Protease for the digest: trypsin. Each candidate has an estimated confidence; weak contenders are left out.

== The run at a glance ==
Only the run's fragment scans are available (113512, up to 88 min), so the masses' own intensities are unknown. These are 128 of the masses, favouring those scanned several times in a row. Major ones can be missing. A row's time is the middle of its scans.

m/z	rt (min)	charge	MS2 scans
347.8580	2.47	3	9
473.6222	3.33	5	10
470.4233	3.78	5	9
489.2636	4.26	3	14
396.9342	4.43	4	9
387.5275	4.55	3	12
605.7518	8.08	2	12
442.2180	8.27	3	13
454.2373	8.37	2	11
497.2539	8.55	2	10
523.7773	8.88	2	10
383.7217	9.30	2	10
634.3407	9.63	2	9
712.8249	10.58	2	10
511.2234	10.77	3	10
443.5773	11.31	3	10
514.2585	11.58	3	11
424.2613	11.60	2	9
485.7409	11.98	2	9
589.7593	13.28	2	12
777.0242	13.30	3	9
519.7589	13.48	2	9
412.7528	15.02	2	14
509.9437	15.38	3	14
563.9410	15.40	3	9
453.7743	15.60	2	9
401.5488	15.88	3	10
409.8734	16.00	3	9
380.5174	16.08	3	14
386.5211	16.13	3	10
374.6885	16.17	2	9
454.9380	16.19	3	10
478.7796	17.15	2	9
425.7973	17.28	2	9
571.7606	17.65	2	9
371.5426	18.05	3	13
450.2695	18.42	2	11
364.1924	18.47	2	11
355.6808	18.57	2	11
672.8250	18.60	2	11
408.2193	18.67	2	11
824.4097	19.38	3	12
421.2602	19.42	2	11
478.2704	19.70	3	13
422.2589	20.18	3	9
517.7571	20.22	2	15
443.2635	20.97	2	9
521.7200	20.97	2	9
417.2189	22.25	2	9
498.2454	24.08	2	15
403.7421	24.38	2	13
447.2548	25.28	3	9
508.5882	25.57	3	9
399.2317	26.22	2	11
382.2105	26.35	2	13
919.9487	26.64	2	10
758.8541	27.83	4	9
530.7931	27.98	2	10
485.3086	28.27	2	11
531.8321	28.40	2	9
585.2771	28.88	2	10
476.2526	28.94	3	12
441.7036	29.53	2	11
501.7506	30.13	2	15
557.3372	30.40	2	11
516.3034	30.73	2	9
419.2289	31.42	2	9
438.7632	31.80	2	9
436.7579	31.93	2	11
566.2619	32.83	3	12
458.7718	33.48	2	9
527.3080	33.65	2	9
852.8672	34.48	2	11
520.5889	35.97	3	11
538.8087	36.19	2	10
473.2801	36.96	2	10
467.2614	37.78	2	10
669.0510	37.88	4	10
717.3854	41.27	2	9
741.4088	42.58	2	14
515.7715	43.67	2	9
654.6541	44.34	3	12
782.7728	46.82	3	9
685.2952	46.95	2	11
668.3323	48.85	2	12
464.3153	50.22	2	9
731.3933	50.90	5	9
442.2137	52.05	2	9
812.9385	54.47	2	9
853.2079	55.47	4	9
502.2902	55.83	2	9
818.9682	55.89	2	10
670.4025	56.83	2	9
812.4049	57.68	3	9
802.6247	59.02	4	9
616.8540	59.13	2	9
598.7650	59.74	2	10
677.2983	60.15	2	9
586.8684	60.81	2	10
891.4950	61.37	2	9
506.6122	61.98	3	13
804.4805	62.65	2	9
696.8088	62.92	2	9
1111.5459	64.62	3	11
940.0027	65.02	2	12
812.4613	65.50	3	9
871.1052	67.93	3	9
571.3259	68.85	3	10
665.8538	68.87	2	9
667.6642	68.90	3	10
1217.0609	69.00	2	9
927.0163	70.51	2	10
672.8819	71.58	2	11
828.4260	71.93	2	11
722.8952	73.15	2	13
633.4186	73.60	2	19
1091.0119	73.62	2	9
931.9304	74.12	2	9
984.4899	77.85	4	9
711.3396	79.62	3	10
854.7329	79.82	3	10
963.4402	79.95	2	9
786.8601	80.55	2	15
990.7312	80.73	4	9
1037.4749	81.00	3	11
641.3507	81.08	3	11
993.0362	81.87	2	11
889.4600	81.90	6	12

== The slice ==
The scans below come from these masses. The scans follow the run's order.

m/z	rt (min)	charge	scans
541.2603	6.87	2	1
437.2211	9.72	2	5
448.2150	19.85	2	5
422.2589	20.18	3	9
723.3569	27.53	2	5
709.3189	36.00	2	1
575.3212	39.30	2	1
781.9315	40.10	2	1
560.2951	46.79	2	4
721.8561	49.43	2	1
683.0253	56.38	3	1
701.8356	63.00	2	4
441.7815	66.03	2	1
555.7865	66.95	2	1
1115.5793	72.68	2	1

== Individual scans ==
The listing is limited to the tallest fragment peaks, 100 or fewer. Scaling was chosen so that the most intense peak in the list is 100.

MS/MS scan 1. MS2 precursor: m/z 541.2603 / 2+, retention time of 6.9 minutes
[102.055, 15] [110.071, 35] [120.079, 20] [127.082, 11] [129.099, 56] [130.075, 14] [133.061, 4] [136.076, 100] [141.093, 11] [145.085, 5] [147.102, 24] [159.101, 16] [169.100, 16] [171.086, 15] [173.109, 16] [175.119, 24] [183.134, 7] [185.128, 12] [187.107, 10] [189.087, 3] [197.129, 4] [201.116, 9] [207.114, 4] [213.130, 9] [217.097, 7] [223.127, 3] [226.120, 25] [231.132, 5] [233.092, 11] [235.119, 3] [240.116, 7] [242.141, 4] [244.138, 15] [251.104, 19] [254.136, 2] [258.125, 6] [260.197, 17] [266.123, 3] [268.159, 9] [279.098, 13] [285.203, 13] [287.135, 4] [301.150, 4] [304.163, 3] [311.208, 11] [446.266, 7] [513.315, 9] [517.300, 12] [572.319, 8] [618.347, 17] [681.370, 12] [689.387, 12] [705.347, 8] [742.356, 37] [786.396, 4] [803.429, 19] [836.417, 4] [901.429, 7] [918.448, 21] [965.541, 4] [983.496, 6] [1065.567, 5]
Matches: {"YDNATAADLK": "99%"}
Peak labels: 260.197 y2 | 446.266 y4 | 517.300 y5 | 618.347 y6 | 689.387 y7 | 803.429 y8 | 918.448 y9 | 279.098 b2 | 786.396 y8-NH3 | 901.429 y9-NH3 | 251.104 a2 | 287.135 int NAT | 136.076 immonium Y

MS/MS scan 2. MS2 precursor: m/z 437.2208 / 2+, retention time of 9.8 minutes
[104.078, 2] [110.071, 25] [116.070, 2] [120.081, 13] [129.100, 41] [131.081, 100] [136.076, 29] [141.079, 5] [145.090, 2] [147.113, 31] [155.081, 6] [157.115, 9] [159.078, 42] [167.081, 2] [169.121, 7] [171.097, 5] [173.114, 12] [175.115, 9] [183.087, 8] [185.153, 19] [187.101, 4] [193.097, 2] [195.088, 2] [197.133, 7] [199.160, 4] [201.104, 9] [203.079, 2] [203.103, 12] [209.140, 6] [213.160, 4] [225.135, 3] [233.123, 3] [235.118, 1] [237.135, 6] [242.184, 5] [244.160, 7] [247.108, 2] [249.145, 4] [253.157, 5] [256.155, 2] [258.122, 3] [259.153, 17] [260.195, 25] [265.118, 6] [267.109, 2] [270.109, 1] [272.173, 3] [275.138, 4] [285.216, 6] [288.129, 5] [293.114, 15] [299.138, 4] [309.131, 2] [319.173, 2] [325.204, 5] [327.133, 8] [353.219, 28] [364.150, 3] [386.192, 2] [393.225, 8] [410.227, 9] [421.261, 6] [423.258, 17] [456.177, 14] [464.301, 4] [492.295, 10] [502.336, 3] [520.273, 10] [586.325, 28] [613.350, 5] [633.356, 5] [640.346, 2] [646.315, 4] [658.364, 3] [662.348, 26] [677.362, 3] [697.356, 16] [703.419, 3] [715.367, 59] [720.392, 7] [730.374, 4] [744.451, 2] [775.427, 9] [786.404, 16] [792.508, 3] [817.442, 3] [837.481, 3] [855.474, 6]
Matches: {"SAEYYLK": "99%"}
Peak labels: 147.113 y1 | 260.195 y2 | 423.258 y3 | 586.325 y4 | 715.367 y5 | 786.404 y6 | 159.078 b2 | 697.356 y5-H2O | 270.109 b3-H2O | 131.081 a2 | 265.118 int EY-CO | 293.114 int EY | 299.138 int YY-CO | 327.133 int YY | 364.150 int AEY | 456.177 int EYY | 136.076 immonium Y

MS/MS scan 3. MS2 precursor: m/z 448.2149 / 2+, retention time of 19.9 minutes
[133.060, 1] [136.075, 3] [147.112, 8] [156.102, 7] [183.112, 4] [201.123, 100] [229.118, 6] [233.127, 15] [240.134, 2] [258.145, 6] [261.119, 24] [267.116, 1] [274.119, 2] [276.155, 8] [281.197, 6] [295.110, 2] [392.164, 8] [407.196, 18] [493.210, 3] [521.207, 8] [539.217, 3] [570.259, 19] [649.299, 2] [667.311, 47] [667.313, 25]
Matches: {"DIPYMEK": "90%"}
Peak labels: 147.112 y1 | 276.155 y2 | 407.196 y3 | 570.259 y4 | 667.311 y5 | 229.118 b2 | 258.145 y2-H2O | 649.299 y5-H2O | 201.123 a2 | 267.116 int YM-CO | 295.110 int YM | 392.164 int PYM | 521.207 int PYME | 136.075 immonium Y

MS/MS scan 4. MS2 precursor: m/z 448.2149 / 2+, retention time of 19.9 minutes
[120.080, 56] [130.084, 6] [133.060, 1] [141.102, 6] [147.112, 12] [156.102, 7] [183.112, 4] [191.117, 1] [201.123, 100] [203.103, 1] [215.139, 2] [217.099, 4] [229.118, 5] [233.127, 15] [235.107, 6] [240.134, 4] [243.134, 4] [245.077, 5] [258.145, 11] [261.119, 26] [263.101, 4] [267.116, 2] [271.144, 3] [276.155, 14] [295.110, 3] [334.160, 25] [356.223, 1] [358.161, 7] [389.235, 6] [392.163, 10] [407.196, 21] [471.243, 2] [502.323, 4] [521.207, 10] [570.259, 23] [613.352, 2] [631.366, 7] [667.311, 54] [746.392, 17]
Same precursor as scan 3 and at about the same time. Recurring here: scan 3's b2, y1, y2, y3, y4 and y5.
Matches: {"DIPYMEK": "90%"}
Peak labels: 147.112 y1 | 276.155 y2 | 407.196 y3 | 570.259 y4 | 667.311 y5 | 334.160 y5^2 | 229.118 b2 | 258.145 y2-H2O | 201.123 a2 | 267.116 int YM-CO | 295.110 int YM | 392.163 int PYM | 521.207 int PYME

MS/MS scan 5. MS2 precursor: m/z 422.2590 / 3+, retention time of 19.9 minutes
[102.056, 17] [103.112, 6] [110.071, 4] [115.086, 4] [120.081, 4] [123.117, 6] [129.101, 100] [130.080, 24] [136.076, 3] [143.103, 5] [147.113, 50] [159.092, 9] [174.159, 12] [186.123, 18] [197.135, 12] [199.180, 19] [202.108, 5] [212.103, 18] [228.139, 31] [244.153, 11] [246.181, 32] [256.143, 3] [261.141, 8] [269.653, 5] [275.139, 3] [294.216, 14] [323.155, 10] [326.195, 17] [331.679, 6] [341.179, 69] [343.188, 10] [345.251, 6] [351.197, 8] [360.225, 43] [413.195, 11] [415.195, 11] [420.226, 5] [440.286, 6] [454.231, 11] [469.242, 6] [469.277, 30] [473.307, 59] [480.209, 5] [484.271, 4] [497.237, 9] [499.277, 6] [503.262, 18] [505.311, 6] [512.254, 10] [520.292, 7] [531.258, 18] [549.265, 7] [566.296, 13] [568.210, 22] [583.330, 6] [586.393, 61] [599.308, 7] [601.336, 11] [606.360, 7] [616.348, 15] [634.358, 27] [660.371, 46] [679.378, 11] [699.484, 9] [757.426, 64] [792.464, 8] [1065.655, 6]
Matches: {"PKPNELLINVK": "90%"}
Peak labels: 147.113 y1 | 246.181 y2 | 360.225 y3 | 473.307 y4 | 586.393 y5 | 699.484 y6 | 566.296 b5 | 679.378 b6 | 792.464 b7 | 420.226 b4-NH3 | 549.265 b5-NH3 | 275.139 b5-NH3^2 | 331.679 b6-NH3^2 | 440.286 int LINV | 454.231 int PNEL | 469.242 int KPNE | 102.056 immonium E

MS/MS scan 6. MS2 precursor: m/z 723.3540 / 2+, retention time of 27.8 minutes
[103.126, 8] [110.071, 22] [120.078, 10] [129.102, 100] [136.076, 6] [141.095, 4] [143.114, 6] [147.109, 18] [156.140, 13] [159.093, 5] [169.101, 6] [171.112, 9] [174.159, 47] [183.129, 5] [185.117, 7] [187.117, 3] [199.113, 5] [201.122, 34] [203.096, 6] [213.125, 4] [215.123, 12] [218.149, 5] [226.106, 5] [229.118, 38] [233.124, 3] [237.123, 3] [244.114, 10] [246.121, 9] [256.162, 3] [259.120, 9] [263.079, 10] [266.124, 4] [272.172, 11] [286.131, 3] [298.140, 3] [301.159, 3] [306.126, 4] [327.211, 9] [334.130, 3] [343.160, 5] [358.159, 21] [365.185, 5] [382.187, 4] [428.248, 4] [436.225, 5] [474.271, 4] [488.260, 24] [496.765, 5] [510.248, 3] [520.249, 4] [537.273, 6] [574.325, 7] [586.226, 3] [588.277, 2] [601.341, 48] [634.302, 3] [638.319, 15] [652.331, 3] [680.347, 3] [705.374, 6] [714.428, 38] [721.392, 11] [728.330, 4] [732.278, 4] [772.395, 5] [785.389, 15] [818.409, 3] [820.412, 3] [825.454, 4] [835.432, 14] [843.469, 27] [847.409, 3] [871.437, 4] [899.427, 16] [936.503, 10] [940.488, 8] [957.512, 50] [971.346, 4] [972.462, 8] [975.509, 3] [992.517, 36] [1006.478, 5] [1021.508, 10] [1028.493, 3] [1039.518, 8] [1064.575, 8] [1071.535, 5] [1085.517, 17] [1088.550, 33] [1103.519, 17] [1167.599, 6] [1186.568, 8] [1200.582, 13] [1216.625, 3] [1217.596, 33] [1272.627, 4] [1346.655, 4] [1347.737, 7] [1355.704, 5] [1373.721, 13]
Matches: {"VEEMNEIINQAR": "99%"}
Peak labels: 488.260 y4 | 601.341 y5 | 714.428 y6 | 843.469 y7 | 957.512 y8 | 1088.550 y9 | 1217.596 y10 | 229.118 b2 | 358.159 b3 | 825.454 y7-H2O | 940.488 y8-NH3 | 1071.535 y9-NH3 | 201.122 a2

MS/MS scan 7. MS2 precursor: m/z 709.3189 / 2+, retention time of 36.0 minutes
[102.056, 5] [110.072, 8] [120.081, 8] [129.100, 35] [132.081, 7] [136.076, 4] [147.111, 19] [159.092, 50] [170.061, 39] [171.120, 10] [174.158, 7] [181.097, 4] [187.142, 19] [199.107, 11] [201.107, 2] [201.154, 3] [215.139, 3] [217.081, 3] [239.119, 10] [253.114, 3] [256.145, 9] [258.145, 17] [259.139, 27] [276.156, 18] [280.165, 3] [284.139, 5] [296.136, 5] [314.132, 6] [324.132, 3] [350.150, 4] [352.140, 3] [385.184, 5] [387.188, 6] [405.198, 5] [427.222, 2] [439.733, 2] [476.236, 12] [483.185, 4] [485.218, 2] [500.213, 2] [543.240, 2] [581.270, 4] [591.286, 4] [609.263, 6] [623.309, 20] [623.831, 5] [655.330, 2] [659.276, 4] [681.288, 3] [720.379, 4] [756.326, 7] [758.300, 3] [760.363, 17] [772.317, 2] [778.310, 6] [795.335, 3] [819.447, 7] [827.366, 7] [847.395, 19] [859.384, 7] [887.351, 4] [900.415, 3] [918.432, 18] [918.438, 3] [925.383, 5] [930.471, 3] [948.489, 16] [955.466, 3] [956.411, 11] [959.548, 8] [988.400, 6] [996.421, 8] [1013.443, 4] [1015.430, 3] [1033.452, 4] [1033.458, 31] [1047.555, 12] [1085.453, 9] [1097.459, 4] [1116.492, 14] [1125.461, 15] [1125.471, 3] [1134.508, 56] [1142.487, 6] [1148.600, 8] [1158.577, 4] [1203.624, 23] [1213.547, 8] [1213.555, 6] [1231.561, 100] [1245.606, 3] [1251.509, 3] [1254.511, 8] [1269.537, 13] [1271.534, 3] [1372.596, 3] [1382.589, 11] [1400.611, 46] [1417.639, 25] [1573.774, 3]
Matches: {"WPTDASHFAEEK": "99%"}
Peak labels: 147.111 y1 | 276.156 y2 | 405.198 y3 | 476.236 y4 | 623.309 y5 | 760.363 y6 | 847.395 y7 | 918.432 y8 | 1033.458 y9 | 1134.508 y10 | 1231.561 y11 | 284.139 b2 | 385.184 b3 | 500.213 b4 | 795.335 b7 | 1013.443 b9 | 1142.487 b10 | 1271.534 b11 | 258.145 y2-H2O | 387.188 y3-H2O | 900.415 y8-H2O | 1116.492 y10-H2O | 1213.547 y11-H2O | 256.145 a2 | 1417.639 precursor | 181.097 int PT-H2O | 199.107 int PT | 217.081 int TD | 296.136 int ASH | 314.132 int PTD | 485.218 int HFAE | 609.263 int PTDASH | 102.056 immonium E | 110.072 immonium H | 120.081 immonium F | 159.092 immonium W

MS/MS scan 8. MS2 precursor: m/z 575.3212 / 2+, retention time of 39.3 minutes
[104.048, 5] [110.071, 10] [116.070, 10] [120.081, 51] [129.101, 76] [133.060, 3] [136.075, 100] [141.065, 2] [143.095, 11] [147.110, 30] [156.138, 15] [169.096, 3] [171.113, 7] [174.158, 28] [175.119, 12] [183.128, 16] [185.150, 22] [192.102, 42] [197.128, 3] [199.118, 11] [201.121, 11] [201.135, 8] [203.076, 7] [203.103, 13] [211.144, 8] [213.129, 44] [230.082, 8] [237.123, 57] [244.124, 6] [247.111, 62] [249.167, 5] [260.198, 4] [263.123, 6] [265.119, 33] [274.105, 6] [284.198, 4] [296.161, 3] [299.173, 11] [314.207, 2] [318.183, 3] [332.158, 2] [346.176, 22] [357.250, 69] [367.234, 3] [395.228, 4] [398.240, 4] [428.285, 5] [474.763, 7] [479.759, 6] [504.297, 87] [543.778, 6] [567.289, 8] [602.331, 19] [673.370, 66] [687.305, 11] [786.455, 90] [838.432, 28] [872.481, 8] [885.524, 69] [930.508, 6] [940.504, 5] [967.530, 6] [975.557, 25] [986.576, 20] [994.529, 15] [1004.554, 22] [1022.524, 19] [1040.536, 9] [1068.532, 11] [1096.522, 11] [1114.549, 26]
Matches: {"YTVLANMPLK": "99%"}
Peak labels: 260.198 y2 | 357.250 y3 | 602.331 y5 | 673.370 y6 | 786.455 y7 | 885.524 y8 | 986.576 y9 | 265.119 b2 | 129.101 y1-H2O | 247.111 b2-H2O | 346.176 b3-H2O | 237.123 a2 | 211.144 int PL | 284.198 int VLA | 299.173 int LAN | 314.207 int TVL | 398.240 int VLAN | 136.075 immonium Y

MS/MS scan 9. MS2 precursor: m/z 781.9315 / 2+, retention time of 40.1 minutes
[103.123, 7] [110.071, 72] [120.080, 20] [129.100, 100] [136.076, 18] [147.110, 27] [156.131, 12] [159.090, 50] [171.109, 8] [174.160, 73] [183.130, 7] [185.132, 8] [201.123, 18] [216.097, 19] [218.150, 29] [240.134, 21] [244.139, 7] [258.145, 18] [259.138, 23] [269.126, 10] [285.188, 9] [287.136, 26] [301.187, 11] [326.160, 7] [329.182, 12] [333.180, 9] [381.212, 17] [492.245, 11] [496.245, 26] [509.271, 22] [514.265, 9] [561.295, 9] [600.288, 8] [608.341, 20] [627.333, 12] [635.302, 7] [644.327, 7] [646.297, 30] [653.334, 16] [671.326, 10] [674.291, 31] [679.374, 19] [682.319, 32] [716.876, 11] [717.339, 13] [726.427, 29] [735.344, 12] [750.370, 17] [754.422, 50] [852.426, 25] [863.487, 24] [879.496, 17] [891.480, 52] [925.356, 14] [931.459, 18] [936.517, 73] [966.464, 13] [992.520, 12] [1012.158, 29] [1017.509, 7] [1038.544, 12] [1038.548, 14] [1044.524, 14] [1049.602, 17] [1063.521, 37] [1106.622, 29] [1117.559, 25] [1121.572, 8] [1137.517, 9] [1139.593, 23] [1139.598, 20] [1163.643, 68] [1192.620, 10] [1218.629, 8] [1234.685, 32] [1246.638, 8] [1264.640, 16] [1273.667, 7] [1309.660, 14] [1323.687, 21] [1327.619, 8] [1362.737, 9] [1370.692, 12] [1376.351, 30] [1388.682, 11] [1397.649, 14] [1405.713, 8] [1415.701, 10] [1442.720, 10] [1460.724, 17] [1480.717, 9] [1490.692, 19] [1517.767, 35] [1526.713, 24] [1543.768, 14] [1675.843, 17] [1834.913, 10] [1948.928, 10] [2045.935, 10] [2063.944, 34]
Matches: {"ISGAAGGLGSLAVQYAK": "99%"}
Peak labels: 147.110 y1 | 218.150 y2 | 381.212 y3 | 509.271 y4 | 608.341 y5 | 679.374 y6 | 879.496 y8 | 936.517 y9 | 1049.602 y10 | 1106.622 y11 | 1163.643 y12 | 1234.685 y13 | 1362.737 y15 | 201.123 b2 | 258.145 b3 | 329.182 b4 | 514.265 b7 | 492.245 y4-NH3 | 716.876 y16-NH3^2 | 240.134 b3-H2O | 301.187 a4 | 216.097 int SGA | 287.136 int SGAA | 136.076 immonium Y

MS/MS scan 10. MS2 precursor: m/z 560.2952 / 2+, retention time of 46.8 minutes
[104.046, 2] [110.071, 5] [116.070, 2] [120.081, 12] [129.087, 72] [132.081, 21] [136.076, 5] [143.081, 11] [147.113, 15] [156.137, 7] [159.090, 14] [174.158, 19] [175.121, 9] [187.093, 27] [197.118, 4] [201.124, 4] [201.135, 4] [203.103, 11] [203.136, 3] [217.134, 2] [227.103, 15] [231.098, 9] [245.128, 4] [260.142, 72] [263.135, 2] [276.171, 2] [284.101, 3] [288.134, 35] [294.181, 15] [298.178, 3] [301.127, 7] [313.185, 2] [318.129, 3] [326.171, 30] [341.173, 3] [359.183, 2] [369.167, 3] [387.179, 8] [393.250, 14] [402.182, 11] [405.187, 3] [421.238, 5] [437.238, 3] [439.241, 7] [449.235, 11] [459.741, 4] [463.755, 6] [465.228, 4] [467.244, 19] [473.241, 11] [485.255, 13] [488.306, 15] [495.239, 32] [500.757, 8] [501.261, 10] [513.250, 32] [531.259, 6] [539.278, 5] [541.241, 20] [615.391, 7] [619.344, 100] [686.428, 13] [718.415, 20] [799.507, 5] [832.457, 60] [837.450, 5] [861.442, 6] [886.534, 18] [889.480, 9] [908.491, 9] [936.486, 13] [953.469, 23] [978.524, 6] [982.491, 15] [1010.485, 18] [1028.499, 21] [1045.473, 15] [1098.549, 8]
Matches: {"TWNVPEVFK": "99%"}
Peak labels: 147.113 y1 | 294.181 y2 | 393.250 y3 | 619.344 y5 | 718.415 y6 | 832.457 y7 | 288.134 b2 | 402.182 b3 | 276.171 y2-H2O | 501.261 y8-NH3^2 | 260.142 a2 | 326.171 int VPE | 473.241 int PEVF | 120.081 immonium F | 159.090 immonium W

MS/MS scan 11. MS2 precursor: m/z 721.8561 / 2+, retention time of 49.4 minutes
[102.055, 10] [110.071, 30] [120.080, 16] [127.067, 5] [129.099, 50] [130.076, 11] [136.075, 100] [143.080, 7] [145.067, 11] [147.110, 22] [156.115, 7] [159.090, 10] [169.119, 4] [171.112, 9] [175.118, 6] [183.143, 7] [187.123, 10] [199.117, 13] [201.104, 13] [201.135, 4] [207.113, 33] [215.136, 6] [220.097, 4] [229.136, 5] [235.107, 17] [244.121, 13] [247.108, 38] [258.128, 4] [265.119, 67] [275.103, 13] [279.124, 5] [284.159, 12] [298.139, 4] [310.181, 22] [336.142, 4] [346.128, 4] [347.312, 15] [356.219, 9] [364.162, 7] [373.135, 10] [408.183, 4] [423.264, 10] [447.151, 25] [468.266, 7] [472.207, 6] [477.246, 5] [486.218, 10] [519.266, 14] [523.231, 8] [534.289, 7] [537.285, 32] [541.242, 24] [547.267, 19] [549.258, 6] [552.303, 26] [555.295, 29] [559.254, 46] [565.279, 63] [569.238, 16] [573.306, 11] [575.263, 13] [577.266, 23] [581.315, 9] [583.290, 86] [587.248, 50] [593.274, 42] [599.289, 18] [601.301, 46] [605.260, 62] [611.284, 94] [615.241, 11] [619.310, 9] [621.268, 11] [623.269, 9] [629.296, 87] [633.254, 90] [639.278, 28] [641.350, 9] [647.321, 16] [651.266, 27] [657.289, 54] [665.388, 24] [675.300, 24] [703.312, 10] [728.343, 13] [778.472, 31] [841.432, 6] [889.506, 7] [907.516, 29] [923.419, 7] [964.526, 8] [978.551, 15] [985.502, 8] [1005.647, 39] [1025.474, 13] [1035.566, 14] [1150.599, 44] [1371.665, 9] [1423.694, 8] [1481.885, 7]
Matches: {"EYDGAELIELYK": "99%"}
Peak labels: 147.110 y1 | 310.181 y2 | 423.264 y3 | 552.303 y4 | 665.388 y5 | 778.472 y6 | 907.516 y7 | 978.551 y8 | 1035.566 y9 | 1150.599 y10 | 534.289 y4-H2O | 889.506 y7-H2O | 275.103 b2-H2O | 447.151 b4-H2O | 102.055 a1 | 265.119 a2 | 356.219 int ELI | 373.135 int DGAE | 136.075 immonium Y

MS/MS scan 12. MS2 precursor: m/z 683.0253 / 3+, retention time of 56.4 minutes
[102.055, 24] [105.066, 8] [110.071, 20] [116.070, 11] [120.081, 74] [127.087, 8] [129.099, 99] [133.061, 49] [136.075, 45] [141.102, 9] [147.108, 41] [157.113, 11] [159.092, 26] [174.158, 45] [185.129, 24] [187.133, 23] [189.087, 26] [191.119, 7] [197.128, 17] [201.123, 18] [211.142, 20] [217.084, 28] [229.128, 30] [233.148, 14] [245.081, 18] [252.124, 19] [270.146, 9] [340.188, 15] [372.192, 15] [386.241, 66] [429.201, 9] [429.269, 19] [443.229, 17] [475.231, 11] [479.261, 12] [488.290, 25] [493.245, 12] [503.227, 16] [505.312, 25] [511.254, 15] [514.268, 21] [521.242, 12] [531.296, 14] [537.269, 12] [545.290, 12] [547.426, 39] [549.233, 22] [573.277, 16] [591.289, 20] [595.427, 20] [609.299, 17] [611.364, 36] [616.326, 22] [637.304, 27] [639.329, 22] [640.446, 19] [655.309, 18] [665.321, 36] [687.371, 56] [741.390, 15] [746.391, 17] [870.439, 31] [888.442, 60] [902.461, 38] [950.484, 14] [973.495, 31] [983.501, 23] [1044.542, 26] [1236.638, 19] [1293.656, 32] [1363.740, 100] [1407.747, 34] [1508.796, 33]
Matches: {"QIFAALDEIAASQAETPAAK via the M+2 peak": "90%"}
Peak labels: 386.241 y4 | 616.326 y6 | 687.371 y7 | 902.461 y9 | 973.495 y10 | 1044.542 y11 | 531.296 b5 | 888.442 b8 | 201.123 y2-NH3 | 950.484 y19-NH3^2 | 372.192 b3-NH3 | 443.229 b4-NH3 | 514.268 b5-NH3 | 741.390 b7-H2O | 870.439 b8-H2O | 270.146 int TPA | 429.201 int ALDE | 102.055 immonium E | 120.081 immonium F

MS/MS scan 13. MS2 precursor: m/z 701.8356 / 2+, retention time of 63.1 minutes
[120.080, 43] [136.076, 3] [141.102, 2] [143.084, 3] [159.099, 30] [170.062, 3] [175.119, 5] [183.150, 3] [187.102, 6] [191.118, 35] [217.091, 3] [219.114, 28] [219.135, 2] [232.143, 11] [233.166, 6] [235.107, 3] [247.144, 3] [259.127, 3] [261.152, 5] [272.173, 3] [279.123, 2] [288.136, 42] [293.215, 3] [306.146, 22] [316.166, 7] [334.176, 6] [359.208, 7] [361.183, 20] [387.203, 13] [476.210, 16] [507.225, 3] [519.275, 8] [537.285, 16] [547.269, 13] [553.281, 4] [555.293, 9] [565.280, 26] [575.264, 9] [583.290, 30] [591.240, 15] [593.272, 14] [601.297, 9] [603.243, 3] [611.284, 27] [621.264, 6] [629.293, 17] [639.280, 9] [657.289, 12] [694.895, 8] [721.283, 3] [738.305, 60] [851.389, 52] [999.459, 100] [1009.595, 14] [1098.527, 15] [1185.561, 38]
Matches: {"AFSVFIFDDEGR": "99%"}
Peak labels: 175.119 y1 | 232.143 y2 | 361.183 y3 | 476.210 y4 | 591.240 y5 | 738.305 y6 | 851.389 y7 | 219.114 b2 | 306.146 b3 | 721.283 y6-NH3 | 288.136 b3-H2O | 387.203 b4-H2O | 191.118 a2 | 235.107 int FS | 247.144 int VF | 316.166 int FSV-H2O | 334.176 int FSV | 120.080 immonium F

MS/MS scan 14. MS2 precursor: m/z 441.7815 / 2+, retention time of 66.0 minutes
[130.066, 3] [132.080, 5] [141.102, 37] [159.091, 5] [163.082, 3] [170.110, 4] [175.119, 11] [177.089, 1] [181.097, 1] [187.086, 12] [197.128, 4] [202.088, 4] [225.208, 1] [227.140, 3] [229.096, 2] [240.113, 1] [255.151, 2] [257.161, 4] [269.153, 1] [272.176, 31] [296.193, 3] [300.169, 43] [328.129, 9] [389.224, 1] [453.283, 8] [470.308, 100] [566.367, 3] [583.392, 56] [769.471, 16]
Matches: {"LWIPVVR": "98%"}
Peak labels: 175.119 y1 | 470.308 y4 | 583.392 y5 | 769.471 y6 | 300.169 b2 | 257.161 y2-NH3 | 453.283 y4-NH3 | 566.367 y5-NH3 | 272.176 a2 | 197.128 int PV | 159.091 immonium W

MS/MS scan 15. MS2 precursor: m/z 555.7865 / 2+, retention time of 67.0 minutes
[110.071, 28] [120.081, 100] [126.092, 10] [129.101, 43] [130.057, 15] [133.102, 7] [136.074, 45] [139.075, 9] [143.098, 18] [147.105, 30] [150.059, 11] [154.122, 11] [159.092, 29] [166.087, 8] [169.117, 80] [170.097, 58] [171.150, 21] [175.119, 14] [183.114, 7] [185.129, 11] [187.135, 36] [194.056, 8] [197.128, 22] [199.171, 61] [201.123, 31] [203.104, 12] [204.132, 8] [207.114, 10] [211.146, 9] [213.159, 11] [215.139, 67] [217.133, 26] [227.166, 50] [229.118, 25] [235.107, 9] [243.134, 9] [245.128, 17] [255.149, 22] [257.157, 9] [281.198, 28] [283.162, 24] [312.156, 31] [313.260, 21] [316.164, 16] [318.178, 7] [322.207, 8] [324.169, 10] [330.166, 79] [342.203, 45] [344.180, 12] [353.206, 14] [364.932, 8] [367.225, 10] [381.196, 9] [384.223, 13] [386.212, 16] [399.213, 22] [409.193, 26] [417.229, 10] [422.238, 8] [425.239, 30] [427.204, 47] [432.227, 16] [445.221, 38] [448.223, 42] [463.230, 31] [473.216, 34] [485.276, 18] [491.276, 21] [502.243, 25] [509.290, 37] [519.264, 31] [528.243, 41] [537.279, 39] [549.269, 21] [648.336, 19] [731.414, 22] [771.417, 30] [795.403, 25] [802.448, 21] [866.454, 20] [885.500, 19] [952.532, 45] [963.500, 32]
Matches: {"FPAFVTPM[+15.9949]GK": "90%", "FPAFVTP[+15.9949]MGK": "10%"}
Peak labels (first sequence): 204.132 y2 | 448.223 y4 | 549.269 y5 | 648.336 y6 | 795.403 y7 | 866.454 y8 | 963.500 y9 | 245.128 b2 | 316.164 b3 | 463.230 b4 | 129.101 y1-H2O | 384.223 y4-CH4SO | 802.448 y8-CH4SO | 445.221 b4-H2O | 217.133 a2 | 120.081 immonium F

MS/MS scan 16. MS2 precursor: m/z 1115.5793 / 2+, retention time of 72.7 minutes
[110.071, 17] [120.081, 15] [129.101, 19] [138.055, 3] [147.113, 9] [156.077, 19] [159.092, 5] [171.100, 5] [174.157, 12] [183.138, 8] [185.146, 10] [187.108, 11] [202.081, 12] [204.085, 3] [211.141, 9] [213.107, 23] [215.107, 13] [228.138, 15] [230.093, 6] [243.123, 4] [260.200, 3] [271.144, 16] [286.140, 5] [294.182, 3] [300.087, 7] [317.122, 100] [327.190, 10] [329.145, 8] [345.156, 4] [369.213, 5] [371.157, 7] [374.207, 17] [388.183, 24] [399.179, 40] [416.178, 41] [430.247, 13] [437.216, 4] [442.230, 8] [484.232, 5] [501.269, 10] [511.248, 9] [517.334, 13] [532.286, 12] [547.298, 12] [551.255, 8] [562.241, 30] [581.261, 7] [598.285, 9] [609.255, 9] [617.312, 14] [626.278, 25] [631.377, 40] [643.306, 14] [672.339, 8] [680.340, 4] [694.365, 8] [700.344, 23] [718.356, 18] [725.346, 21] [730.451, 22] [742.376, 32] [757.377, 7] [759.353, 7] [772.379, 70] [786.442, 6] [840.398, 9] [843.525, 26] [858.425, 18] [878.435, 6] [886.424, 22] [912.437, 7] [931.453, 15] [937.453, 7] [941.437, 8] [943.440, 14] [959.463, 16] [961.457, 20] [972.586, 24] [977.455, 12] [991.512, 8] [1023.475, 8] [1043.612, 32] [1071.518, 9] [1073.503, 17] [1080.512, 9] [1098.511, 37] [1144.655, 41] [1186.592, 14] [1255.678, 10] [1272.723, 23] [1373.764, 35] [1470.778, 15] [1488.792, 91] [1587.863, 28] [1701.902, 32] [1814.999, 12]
Matches: {"SNDVLNVDTQTAELVNSLGLK": "99%"}
Peak labels: 147.113 y1 | 260.200 y2 | 517.334 y5 | 631.377 y6 | 730.451 y7 | 843.525 y8 | 1043.612 y10 | 1144.655 y11 | 1272.723 y12 | 1373.764 y13 | 1488.792 y14 | 1587.863 y15 | 1701.902 y16 | 1814.999 y17 | 202.081 b2 | 416.178 b4 | 643.306 b6 | 742.376 b7 | 129.101 y1-H2O | 1255.678 y12-NH3 | 1470.778 y14-H2O | 300.087 b3-NH3 | 511.248 b5-H2O | 626.278 b6-NH3 | 725.346 b7-NH3 | 388.183 a4 | 329.145 int NDV | 442.230 int NDVL

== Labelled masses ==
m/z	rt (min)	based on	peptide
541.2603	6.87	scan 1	YDNATAADLK
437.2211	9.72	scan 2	SAEYYLK
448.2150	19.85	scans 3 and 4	DIPYMEK
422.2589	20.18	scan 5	PKPNELLINVK
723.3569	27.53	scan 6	VEEMNEIINQAR
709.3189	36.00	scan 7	WPTDASHFAEEK
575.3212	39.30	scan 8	YTVLANMPLK
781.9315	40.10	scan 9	ISGAAGGLGSLAVQYAK
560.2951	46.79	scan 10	TWNVPEVFK
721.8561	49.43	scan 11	EYDGAELIELYK
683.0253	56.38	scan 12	QIFAALDEIAASQAETPAAK via the M+2 peak
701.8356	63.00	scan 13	AFSVFIFDDEGR
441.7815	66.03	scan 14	LWIPVVR
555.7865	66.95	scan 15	FPAFVTPM[+15.9949]GK (site uncertain)
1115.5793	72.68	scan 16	SNDVLNVDTQTAELVNSLGLK